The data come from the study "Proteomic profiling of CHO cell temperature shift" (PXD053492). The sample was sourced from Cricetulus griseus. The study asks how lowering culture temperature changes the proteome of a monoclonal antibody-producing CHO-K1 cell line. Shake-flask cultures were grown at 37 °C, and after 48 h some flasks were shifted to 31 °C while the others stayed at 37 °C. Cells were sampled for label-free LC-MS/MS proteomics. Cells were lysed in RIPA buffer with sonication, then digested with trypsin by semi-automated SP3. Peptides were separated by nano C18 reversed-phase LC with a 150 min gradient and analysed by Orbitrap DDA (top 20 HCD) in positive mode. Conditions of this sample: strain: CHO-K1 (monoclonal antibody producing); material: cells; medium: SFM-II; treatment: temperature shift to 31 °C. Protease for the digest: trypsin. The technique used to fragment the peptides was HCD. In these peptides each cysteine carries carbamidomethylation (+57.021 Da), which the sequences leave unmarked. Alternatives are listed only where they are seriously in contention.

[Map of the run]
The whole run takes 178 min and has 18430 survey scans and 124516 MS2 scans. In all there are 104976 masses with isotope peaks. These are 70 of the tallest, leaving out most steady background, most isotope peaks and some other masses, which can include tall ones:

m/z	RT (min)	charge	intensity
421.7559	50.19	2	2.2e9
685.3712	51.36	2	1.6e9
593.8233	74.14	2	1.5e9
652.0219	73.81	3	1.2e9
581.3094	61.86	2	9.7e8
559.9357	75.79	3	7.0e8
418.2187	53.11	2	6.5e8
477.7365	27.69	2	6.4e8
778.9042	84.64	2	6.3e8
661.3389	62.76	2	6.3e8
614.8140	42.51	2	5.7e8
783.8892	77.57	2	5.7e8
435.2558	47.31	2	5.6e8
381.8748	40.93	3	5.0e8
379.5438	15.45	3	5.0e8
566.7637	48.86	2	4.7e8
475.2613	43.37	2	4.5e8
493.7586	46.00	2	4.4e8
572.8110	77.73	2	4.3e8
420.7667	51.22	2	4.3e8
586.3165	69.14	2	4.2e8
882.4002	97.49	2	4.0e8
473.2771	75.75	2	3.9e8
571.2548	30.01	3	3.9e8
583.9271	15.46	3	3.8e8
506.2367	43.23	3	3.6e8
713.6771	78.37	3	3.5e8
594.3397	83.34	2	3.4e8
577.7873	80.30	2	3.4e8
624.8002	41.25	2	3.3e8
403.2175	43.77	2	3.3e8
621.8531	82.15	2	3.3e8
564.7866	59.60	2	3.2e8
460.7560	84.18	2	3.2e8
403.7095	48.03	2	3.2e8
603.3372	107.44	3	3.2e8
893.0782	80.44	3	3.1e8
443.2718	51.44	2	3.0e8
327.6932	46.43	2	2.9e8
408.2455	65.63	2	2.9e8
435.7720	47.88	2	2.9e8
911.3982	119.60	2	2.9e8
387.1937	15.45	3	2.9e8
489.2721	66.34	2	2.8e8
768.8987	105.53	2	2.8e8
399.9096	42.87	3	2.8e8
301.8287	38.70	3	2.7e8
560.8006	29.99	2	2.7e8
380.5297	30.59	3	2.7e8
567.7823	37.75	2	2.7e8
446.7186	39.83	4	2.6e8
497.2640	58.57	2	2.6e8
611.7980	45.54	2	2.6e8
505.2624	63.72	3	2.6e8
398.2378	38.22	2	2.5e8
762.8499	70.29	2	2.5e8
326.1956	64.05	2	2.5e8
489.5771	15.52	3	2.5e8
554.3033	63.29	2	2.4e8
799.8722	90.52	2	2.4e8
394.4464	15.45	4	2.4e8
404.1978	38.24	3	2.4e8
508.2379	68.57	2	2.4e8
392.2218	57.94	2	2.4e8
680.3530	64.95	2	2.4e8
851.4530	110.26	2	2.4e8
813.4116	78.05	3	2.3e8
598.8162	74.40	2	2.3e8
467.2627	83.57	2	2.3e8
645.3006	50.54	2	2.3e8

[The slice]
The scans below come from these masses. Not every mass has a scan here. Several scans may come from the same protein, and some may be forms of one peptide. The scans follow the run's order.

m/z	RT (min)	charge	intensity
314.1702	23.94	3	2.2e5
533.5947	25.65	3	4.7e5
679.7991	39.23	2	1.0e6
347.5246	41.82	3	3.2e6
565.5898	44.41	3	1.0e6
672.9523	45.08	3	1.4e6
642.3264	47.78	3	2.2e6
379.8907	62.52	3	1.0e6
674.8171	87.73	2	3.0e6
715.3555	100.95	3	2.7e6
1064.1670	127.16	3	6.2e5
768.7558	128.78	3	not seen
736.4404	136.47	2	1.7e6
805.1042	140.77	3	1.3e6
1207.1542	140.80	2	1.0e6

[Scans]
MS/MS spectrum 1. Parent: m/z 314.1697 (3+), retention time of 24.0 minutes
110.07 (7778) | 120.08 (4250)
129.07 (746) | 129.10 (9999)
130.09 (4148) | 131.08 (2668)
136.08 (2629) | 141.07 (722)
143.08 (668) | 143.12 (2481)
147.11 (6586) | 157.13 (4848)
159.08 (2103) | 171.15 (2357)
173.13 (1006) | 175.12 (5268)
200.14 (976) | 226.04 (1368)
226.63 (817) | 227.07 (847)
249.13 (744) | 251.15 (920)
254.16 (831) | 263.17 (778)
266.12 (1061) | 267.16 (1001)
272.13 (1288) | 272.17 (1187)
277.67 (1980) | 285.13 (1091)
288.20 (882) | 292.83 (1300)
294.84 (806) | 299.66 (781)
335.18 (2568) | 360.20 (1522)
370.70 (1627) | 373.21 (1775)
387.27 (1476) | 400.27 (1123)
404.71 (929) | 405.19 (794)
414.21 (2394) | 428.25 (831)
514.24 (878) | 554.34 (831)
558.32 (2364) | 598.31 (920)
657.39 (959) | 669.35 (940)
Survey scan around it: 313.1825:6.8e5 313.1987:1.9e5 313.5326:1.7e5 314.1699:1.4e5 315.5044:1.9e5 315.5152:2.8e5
First choice: LSAAHQWK (secure)
Peak labels: immonium H (110.07) | y(1)-H2O (129.10) | y(1)-NH3 (130.09) | y(1) (147.11) | a(2) (173.13) | y(4)²⁺ (299.66) | y(5)²⁺ (335.18) | y(6)²⁺ (370.70) | y(7)²⁺ (414.21) | y(4) (598.31) | y(5) (669.35)

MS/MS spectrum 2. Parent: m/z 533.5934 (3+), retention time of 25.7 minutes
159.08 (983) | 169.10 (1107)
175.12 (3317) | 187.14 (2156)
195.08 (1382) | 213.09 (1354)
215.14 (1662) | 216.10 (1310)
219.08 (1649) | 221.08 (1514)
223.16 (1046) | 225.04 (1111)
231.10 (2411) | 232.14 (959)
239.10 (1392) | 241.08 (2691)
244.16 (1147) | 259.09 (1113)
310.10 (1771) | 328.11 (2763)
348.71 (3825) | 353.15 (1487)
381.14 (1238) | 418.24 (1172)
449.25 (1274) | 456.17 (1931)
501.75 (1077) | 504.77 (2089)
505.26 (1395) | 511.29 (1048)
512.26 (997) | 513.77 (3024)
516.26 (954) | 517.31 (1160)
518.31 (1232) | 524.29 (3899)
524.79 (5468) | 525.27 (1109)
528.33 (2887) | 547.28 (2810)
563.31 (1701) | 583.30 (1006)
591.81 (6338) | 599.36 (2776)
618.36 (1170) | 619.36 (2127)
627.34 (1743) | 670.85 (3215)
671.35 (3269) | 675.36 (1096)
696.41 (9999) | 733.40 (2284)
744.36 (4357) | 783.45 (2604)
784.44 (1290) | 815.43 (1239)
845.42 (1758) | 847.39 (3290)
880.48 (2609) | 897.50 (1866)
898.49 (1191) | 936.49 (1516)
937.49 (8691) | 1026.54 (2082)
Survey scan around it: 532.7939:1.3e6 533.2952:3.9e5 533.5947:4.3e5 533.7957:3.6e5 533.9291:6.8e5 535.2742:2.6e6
First choice: EESAGVENSPAGARPK (secure)
Peak labels: int(SA) (159.08) | int(PA) (169.10) | int(SAG) (216.10) | a(2) (231.10) | b(2)-H2O (241.08) | y(2) (244.16) | b(2) (259.09) | b(3)-H2O (328.11) | y(7)²⁺ (348.71) | y(9)²⁺ (449.25) | b(5)-H2O (456.17) | y(10)-H2O²⁺ (504.77) | y(10)-NH3²⁺ (505.26) | y(10)²⁺ (513.77) | y(5) (528.33) | y(11)²⁺ (563.31) | y(12)-NH3²⁺ (583.30) | y(12)²⁺ (591.81) | y(6) (599.36) | y(13)²⁺ (627.34) | y(14)²⁺ (670.85) | y(14)²⁺ iso1 (671.35) | y(7) (696.41) | y(8) (783.45) | y(9)-NH3 (880.48) | y(9) (897.50) | y(10) (1026.54)

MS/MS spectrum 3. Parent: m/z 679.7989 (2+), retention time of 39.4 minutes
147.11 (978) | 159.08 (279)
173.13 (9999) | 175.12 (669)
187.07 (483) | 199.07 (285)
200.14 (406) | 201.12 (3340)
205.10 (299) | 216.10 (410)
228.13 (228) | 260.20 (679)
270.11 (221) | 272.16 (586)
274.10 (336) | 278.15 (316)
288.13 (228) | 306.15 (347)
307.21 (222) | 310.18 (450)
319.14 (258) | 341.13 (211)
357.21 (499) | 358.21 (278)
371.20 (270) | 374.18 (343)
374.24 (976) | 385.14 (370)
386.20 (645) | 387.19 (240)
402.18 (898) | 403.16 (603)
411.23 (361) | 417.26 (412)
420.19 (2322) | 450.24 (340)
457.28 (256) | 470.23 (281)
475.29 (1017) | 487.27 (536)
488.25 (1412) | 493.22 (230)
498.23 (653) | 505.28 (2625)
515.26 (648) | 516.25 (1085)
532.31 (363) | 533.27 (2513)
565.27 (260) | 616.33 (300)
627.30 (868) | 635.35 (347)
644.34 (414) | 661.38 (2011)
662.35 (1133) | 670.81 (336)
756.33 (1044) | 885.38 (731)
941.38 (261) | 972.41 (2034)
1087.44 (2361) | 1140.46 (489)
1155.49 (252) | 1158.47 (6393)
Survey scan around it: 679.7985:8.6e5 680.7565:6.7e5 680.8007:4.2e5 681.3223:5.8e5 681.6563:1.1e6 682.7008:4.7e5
First choice: SIADSEESETYK (secure)
Peak labels: y(1) (147.11) | int(AD-CO) (159.08) | a(2) (173.13) | int(AD) (187.07) | b(2) (201.12) | b(3) (272.16) | int(ADS) (274.10) | y(2) (310.18) | b(4) (387.19) | y(3) (411.23) | y(5) (627.30) | y(6) (756.33) | y(7) (885.38) | y(8) (972.41) | y(9) (1087.44) | y(10)-H2O (1140.46) | y(10) (1158.47)

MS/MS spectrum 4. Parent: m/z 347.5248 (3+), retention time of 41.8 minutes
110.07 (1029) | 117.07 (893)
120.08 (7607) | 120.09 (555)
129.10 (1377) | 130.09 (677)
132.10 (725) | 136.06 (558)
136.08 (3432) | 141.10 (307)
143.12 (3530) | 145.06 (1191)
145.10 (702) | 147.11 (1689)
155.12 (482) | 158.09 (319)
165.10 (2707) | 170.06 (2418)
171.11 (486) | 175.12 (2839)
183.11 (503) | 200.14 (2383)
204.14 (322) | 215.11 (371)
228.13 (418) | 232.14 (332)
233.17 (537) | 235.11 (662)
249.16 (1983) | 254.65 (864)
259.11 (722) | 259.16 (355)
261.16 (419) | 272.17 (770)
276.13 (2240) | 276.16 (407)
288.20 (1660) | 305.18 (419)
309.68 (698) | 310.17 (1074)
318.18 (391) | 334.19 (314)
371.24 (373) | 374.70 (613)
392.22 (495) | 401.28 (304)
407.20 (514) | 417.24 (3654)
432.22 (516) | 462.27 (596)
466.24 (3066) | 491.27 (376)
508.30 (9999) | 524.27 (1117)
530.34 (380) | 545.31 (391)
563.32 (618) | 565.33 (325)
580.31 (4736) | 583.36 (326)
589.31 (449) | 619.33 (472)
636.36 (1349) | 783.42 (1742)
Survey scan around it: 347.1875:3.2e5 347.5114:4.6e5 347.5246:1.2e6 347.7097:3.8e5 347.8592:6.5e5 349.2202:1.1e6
First choice: SGIFQPHVR (secure)
Peak labels: immonium H (110.07) | a(2) (117.07) | immonium F (120.08) | b(2) (145.06) | y(1)-NH3 (158.09) | y(1) (175.12) | y(4)²⁺ (254.65) | y(5)-NH3²⁺ (310.17) | int(GIF) (318.18) | int(PHV) (334.19) | y(6)²⁺ (392.22) | y(4)-NH3 (491.27) | y(4) (508.30) | y(5)-NH3 (619.33) | y(5) (636.36) | y(6) (783.42)

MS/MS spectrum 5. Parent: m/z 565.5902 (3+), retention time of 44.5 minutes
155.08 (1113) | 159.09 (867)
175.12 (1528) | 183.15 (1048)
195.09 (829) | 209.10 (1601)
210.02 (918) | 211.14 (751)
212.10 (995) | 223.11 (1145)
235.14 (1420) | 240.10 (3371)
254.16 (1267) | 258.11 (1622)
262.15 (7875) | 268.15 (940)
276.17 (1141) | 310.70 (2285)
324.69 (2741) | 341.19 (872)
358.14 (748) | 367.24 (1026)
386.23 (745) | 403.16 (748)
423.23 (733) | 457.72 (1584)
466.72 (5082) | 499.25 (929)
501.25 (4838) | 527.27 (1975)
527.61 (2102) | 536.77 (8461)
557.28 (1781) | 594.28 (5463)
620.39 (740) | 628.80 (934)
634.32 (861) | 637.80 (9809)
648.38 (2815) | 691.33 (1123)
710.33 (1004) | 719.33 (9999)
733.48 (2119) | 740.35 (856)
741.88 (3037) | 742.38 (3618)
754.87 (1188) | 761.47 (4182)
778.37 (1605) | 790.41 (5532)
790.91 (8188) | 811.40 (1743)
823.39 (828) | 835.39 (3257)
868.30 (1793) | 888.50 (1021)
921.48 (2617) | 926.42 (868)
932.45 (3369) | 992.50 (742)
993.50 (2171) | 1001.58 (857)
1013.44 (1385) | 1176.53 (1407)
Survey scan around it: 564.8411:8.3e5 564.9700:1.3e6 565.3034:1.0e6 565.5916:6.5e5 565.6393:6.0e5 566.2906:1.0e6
First choice: EQYSDAPEEIRDSR (secure)
Peak labels: y(1) (175.12) | b(2)-H2O (240.10) | b(2) (258.11) | y(2) (262.15) | b(3)-H2O (403.16) | y(8)²⁺ (501.25) | y(9)²⁺ (536.77) | y(10)²⁺ (594.28) | y(11)-H2O²⁺ (628.80) | y(11)²⁺ (637.80) | y(12)-H2O²⁺ (710.33) | y(12)²⁺ (719.33) | int(PEEIRD) (740.35)
Likely interfering peptide: LPSRPPLPGSGGSQSGAK (3+), giving b(2) (211.14) | y(7) (634.32) | b(6) (648.38) | y(8) (691.33) | b(7) (761.47) | y(9) (778.37) | y(10) (835.39) | y(11) (932.45)

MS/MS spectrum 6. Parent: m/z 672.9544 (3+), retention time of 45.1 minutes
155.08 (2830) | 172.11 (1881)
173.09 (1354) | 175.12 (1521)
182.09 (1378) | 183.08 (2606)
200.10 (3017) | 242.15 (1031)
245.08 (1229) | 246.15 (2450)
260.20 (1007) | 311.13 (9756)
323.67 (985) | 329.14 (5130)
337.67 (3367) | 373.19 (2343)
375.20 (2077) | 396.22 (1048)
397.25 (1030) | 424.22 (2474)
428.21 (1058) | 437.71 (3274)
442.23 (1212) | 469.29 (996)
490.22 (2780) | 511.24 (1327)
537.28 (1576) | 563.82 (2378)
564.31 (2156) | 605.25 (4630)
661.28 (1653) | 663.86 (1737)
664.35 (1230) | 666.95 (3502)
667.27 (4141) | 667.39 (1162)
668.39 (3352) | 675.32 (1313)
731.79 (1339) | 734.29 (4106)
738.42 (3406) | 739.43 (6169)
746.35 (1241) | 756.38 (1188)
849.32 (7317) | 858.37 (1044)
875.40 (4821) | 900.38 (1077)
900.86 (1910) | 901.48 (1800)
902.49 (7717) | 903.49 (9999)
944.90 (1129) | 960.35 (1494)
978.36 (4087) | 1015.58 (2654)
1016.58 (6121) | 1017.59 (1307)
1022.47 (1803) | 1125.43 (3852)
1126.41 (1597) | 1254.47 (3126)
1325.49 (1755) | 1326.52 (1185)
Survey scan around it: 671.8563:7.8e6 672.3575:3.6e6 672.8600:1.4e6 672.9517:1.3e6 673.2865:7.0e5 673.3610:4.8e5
First choice: QAQLNHAEFEDEDDEAR (secure)
Peak labels: a(2) (172.11) | y(1) (175.12) | b(2)-H2O (182.09) | b(2)-NH3 (183.08) | b(2) (200.10) | int(QL) (242.15) | int(ED) (245.08) | y(2) (246.15) | b(3)-NH3 (311.13) | b(6)-H2O²⁺ (337.67) | b(7)-H2O²⁺ (373.19) | y(3) (375.20) | b(4)-NH3 (424.22) | b(8)-H2O²⁺ (437.71) | y(4) (490.22) | b(9)-H2O²⁺ (511.24) | b(5)-H2O (537.28) | y(5) (605.25) | precursor-H2O³⁺ (666.95) | precursor-NH3³⁺ (667.27) | b(6)-NH3 (675.32) | y(12)²⁺ (731.79) | y(6) (734.29) | b(7)-NH3 (746.35) | y(7) (849.32) | b(8)-NH3 (875.40) | y(15)-H2O²⁺ (900.38) | y(15)-NH3²⁺ (900.86) | y(16)²⁺ (944.90) | y(8)-H2O (960.35) | y(8) (978.36) | b(9)-NH3 (1022.47) | y(9) (1125.43) | y(10) (1254.47) | y(11) (1325.49)
Likely interfering peptide: EAQLYAAQAHLK (2+), giving y(2) (260.20) | b(3) (329.14) | y(3) (397.25) | b(4) (442.23) | y(7) (738.42) | y(8) (901.48)

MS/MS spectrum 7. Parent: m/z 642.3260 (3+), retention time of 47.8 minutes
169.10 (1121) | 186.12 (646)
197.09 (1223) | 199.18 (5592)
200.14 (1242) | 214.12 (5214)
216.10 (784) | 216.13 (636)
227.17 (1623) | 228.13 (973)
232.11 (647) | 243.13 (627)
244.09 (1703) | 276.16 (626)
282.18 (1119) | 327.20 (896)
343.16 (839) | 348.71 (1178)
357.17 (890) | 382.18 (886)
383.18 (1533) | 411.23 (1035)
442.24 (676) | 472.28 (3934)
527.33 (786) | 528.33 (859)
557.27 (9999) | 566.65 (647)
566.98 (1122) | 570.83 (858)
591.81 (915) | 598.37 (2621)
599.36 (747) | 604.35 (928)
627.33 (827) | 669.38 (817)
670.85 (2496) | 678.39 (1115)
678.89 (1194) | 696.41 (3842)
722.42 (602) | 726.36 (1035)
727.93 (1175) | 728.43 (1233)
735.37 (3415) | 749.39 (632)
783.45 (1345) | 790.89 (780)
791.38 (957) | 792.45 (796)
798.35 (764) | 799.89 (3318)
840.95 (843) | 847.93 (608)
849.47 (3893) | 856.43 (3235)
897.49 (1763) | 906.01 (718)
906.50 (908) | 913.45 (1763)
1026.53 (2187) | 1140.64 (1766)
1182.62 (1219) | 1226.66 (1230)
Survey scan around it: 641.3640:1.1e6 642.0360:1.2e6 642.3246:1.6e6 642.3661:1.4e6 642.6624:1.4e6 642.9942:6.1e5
Against scan 2, this peptide measures about 326.20 Da heavier. Shared peaks include that scan's y(7), y(7)²⁺, y(8), y(9), y(10), y(12)²⁺, y(13)²⁺ and y(14)²⁺.
First choice: VNLEESAGVENSPAGARPK (secure)
Peak labels: a(2) (186.12) | b(2)-NH3 (197.09) | b(2) (214.12) | int(SAG) (216.10) | int(AGV) (228.13) | b(3) (327.20) | int(VEN) (343.16) | y(7)²⁺ (348.71) | int(NLE) (357.17) | y(5) (528.33) | y(12)²⁺ (591.81) | y(6) (599.36) | y(13)²⁺ (627.33) | y(14)²⁺ (670.85) | y(7) (696.41) | y(15)-H2O²⁺ (726.36) | y(15)²⁺ (735.37) | y(8) (783.45) | y(16)-H2O²⁺ (790.89) | y(16)-NH3²⁺ (791.38) | y(16)²⁺ (799.89) | y(17)²⁺ (856.43) | y(9) (897.49) | y(18)²⁺ (913.45) | y(10) (1026.53) | y(12) (1182.62)

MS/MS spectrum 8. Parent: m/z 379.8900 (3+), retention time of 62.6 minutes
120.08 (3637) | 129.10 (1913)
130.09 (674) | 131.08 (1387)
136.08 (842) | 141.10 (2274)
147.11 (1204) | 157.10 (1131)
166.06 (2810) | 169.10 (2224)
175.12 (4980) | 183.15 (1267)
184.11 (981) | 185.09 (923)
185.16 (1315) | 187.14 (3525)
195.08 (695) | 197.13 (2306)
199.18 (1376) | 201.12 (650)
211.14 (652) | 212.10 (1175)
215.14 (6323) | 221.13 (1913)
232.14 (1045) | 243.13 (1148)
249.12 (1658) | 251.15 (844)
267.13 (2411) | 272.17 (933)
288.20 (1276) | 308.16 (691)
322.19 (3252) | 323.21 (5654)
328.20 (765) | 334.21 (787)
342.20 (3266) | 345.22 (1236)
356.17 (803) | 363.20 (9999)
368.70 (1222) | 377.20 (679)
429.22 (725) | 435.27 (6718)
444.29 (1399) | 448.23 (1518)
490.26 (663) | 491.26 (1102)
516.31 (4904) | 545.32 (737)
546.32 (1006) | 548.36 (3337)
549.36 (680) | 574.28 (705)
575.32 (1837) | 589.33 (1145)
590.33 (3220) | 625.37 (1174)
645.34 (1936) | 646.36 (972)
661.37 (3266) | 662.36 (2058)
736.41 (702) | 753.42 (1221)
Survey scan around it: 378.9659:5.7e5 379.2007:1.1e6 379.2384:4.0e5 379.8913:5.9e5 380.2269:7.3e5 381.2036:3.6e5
First choice: GTILQEVHLK (probable)
Peak labels: y(1)-H2O (129.10) | y(1)-NH3 (130.09) | a(2) (131.08) | y(1) (147.11) | y(6)-NH3²⁺ (368.70) | y(5) (625.37) | y(6)-NH3 (736.41) | y(6) (753.42)

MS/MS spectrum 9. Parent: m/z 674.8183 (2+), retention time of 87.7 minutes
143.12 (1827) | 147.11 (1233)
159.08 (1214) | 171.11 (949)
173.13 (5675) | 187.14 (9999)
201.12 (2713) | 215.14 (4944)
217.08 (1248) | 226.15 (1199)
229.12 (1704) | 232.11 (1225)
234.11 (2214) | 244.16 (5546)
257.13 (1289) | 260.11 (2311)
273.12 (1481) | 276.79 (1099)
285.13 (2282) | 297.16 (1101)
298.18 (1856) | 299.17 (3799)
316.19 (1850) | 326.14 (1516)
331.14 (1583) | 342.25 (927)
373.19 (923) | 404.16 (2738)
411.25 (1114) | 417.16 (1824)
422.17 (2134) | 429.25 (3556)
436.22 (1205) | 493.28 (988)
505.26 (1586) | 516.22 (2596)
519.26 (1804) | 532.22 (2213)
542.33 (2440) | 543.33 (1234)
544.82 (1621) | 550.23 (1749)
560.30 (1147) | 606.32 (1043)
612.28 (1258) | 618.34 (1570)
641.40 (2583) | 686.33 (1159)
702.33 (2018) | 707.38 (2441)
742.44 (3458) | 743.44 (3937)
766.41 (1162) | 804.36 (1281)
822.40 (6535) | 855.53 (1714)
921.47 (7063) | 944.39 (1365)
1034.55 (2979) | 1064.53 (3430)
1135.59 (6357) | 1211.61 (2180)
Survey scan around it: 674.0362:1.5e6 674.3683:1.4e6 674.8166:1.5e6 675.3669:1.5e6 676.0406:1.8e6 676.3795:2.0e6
First choice: AGQCVIGLQMGTN (secure)
Peak labels: y(2)-NH3 (217.08) | y(2) (234.11) | b(3) (257.13) | y(3)-H2O (273.12) | y(4)-H2O (404.16) | b(4) (417.16) | y(4) (422.17) | b(5) (516.22) | y(5)-H2O (532.22) | y(5) (550.23) | b(6)-NH3 (612.28) | b(7) (686.33) | y(7)-H2O (702.33)

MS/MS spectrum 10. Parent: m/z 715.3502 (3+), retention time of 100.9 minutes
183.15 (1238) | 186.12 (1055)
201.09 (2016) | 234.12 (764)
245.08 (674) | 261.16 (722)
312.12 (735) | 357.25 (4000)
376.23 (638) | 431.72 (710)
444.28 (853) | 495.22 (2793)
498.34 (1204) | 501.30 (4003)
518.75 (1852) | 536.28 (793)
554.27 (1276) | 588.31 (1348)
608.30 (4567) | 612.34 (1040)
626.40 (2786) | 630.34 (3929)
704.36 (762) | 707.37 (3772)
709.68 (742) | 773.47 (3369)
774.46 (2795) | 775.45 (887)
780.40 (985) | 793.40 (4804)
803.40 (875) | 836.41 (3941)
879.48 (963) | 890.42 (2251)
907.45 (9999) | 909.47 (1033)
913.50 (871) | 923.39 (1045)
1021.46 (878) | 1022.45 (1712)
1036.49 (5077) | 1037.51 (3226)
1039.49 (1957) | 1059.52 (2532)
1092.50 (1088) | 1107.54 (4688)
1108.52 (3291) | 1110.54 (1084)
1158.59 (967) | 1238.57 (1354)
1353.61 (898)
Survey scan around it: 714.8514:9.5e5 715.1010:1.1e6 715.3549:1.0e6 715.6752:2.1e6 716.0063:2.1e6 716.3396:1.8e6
First choice: no peptide assigned

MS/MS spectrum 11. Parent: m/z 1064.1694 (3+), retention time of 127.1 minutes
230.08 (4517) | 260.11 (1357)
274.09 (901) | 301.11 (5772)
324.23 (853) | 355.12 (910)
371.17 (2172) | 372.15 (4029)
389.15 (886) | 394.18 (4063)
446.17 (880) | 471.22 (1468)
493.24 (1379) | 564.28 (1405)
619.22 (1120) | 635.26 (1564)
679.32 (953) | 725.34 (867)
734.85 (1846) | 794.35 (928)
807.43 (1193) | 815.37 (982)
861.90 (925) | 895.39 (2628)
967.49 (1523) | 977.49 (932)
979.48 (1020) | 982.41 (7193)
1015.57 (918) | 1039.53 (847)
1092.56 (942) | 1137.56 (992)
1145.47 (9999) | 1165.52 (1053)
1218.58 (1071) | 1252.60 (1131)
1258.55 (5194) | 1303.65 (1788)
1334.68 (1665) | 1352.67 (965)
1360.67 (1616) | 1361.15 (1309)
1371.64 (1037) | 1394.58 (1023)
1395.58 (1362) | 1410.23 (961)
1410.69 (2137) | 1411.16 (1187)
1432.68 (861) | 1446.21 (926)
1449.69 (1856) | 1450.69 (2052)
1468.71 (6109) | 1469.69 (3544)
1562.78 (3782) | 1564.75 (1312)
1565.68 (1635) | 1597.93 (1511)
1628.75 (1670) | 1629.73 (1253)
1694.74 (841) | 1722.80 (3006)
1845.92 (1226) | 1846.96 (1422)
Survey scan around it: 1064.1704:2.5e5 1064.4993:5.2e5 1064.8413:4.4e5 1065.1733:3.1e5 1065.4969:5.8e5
First choice: DNAAVDGISLHLQDICPLLYSTDDAVCSK (secure)
Peak labels: b(2) (230.08) | int(VC) (260.11) | b(3) (301.11) | int(PLL) (324.23) | b(4)-NH3 (355.12) | int(ICP) (371.17) | b(4) (372.15) | y(7)-NH3²⁺ (389.15) | y(3) (394.18) | b(5) (471.22) | y(4) (493.24) | y(5) (564.28) | y(6) (679.32) | b(14)²⁺ (725.34) | y(13)²⁺ (734.85) | y(7) (794.35) | b(16)²⁺ (861.90) | y(8) (895.39) | y(9) (982.41) | y(10) (1145.47) | y(11) (1258.55) | b(13) (1334.68) | y(24)²⁺ (1360.67) | y(12) (1371.64) | b(14)-NH3 (1432.68) | b(14) (1449.69) | y(13)-H2O (1450.69) | y(13) (1468.71) | b(15) (1562.78) | y(14) (1628.75) | b(16) (1722.80)

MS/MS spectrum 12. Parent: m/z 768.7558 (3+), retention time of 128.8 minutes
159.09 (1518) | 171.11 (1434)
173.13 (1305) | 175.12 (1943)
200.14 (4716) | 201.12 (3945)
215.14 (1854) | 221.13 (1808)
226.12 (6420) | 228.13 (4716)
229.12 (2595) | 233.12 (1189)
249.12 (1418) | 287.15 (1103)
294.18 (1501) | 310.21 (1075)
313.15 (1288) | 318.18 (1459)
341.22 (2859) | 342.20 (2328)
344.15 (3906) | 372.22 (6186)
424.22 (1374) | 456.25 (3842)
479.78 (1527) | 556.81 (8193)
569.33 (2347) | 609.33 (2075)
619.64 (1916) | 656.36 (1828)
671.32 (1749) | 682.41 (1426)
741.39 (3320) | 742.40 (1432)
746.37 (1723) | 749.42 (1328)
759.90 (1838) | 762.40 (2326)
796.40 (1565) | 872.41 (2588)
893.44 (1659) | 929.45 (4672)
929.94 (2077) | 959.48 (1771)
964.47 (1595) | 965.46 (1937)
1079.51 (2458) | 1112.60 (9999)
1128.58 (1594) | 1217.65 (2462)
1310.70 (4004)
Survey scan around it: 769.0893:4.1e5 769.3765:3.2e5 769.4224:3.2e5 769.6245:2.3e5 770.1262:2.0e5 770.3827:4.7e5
First choice: NLLDLLSPQPTPGPLNYVPQK (probable)
Peak labels: a(2) (200.14) | b(2) (228.13) | int(SPQ) (313.15) | b(3) (341.22) | int(LLD) (342.20) | y(3) (372.22) | b(4) (456.25) | y(8)²⁺ (479.78) | y(10)²⁺ (556.81) | b(5) (569.33) | b(6) (682.41) | y(14)-NH3²⁺ (759.90) | y(10) (1112.60) | y(12) (1310.70)

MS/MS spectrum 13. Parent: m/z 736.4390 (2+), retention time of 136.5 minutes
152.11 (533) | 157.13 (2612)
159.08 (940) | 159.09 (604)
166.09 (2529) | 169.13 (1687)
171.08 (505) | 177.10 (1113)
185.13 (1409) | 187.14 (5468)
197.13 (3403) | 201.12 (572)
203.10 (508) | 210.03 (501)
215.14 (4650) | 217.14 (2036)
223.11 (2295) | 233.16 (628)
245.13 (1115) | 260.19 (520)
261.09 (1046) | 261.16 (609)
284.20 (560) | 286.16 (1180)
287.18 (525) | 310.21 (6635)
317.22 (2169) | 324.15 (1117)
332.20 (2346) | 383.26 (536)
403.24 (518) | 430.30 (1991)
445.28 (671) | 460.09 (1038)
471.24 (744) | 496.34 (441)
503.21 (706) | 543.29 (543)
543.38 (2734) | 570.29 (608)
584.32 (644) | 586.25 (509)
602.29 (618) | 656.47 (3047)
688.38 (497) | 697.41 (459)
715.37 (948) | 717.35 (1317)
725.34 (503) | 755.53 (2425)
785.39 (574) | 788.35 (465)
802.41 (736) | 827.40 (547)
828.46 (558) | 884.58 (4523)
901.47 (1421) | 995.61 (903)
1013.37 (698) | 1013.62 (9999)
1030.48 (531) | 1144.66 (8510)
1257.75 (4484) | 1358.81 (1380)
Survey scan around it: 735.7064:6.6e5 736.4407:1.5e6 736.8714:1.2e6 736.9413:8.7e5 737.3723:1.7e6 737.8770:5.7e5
First choice: LTLMEEVLLLGLK (secure)
Peak labels: a(2) (187.14) | b(2)-H2O (197.13) | b(2) (215.14) | int(LM-CO) (217.14) | int(LM) (245.13) | y(2) (260.19) | int(ME) (261.09) | int(LLG) (284.20) | b(3)-H2O (310.21) | y(3) (317.22) | y(4) (430.30) | int(EEVL) (471.24) | int(LMEE) (503.21) | y(5) (543.38) | b(5)-H2O (570.29) | y(6) (656.47) | b(6) (717.35) | y(7) (755.53) | y(8) (884.58) | y(9)-H2O (995.61) | y(9) (1013.62) | y(10) (1144.66) | y(11) (1257.75) | y(12) (1358.81)

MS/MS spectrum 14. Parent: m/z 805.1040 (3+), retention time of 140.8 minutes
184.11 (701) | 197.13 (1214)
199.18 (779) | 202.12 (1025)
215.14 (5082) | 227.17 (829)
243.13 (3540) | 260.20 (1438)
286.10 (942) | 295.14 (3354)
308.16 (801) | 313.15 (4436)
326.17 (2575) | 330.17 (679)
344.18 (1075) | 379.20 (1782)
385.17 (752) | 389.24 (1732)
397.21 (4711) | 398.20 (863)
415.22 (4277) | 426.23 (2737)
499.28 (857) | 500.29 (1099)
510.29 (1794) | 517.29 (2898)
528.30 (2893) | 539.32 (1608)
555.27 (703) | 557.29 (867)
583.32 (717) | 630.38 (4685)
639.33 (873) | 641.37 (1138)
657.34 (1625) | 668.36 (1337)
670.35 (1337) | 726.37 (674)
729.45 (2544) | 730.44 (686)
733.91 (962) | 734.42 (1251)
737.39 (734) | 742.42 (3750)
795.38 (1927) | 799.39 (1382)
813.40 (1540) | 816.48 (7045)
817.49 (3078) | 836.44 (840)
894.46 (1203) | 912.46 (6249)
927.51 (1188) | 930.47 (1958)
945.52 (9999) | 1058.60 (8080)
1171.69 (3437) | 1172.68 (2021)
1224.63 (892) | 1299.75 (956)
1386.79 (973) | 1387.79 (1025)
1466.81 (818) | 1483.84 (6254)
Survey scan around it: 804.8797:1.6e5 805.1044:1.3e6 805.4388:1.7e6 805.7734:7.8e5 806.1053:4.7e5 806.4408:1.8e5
First choice: EITAIESSVPSQLLESVLQELK (secure)
Peak labels: int(VP) (197.13) | int(LL-CO) (199.18) | a(2) (215.14) | int(LL) (227.17) | b(2) (243.13) | y(2) (260.20) | int(PSQ-H2O) (295.14) | int(PSQ) (313.15) | b(3)-H2O (326.17) | int(IES) (330.17) | b(3) (344.18) | y(3) (389.24) | b(4)-H2O (397.21) | b(4) (415.22) | int(PSQL) (426.23) | y(4)-H2O (499.28) | b(5)-H2O (510.29) | y(4) (517.29) | b(5) (528.30) | int(PSQLL) (539.32) | y(5) (630.38) | b(6)-H2O (639.33) | y(11)-H2O²⁺ (641.37) | b(6) (657.34) | int(PSQLLE) (668.36) | b(7)-H2O (726.37) | y(6) (729.45) | y(13)-NH3²⁺ (733.91) | y(13)-NH3²⁺ iso1 (734.42) | y(13)²⁺ (742.42) | b(8)-H2O (813.40) | y(7) (816.48) | b(9)-H2O (912.46) | y(8)-H2O (927.51) | b(9) (930.47) | y(8) (945.52) | y(9) (1058.60) | y(10) (1171.69) | y(11) (1299.75) | y(12) (1386.79) | y(12) iso1 (1387.79) | y(13)-NH3 (1466.81) | y(13) (1483.84)

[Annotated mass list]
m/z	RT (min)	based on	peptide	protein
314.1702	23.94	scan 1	LSAAHQWK	Bms1
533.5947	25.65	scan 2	EESAGVENSPAGARPK	Sec1 family domain-containing protein 1 (A0A061I230)
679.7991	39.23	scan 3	SIADSEESETYK	Rtf2
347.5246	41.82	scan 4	SGIFQPHVR	Nup155
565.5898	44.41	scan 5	EQYSDAPEEIRDSR	Ngdn
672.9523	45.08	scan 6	QAQLNHAEFEDEDDEAR	Bms1
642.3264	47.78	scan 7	VNLEESAGVENSPAGARPK	Sec1 family domain-containing protein 1 (A0A061I230)
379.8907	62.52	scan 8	GTILQEVHLK	Wdr11
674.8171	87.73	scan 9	AGQCVIGLQMGTN	Cnn2
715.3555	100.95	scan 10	unlabelled	-
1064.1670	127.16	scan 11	DNAAVDGISLHLQDICPLLYSTDDAVCSK	Nup155
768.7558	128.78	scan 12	NLLDLLSPQPTPGPLNYVPQK	ADP-ribosylation factor-binding protein GGA2 isoform X4 (A0A8C2MHD1)
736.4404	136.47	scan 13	LTLMEEVLLLGLK	Golph3
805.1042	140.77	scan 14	EITAIESSVPSQLLESVLQELK	Nup155
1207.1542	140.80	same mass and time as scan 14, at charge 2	EITAIESSVPSQLLESVLQELK	Nup155

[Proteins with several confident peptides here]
- Scans 1 and 6: 2 peptides of BMS1, ribosome biogenesis factor (Bms1, G3HKS8). These scans cover residues 547-554 and 854-870 of its 1276 residues.
- Scans 2 and 7: 2 peptides of Sec1 family domain-containing protein 1 (H671_5g15095, A0A061I230). These scans cover residues 289-307 of its 681 residues.
- Scans 4, 11 and 14: 3 peptides of Nuclear pore complex protein Nup155 (Nup155, A0A8C2N6I4). These scans cover residues 155-163, 695-716 and 849-877 of its 1392 residues.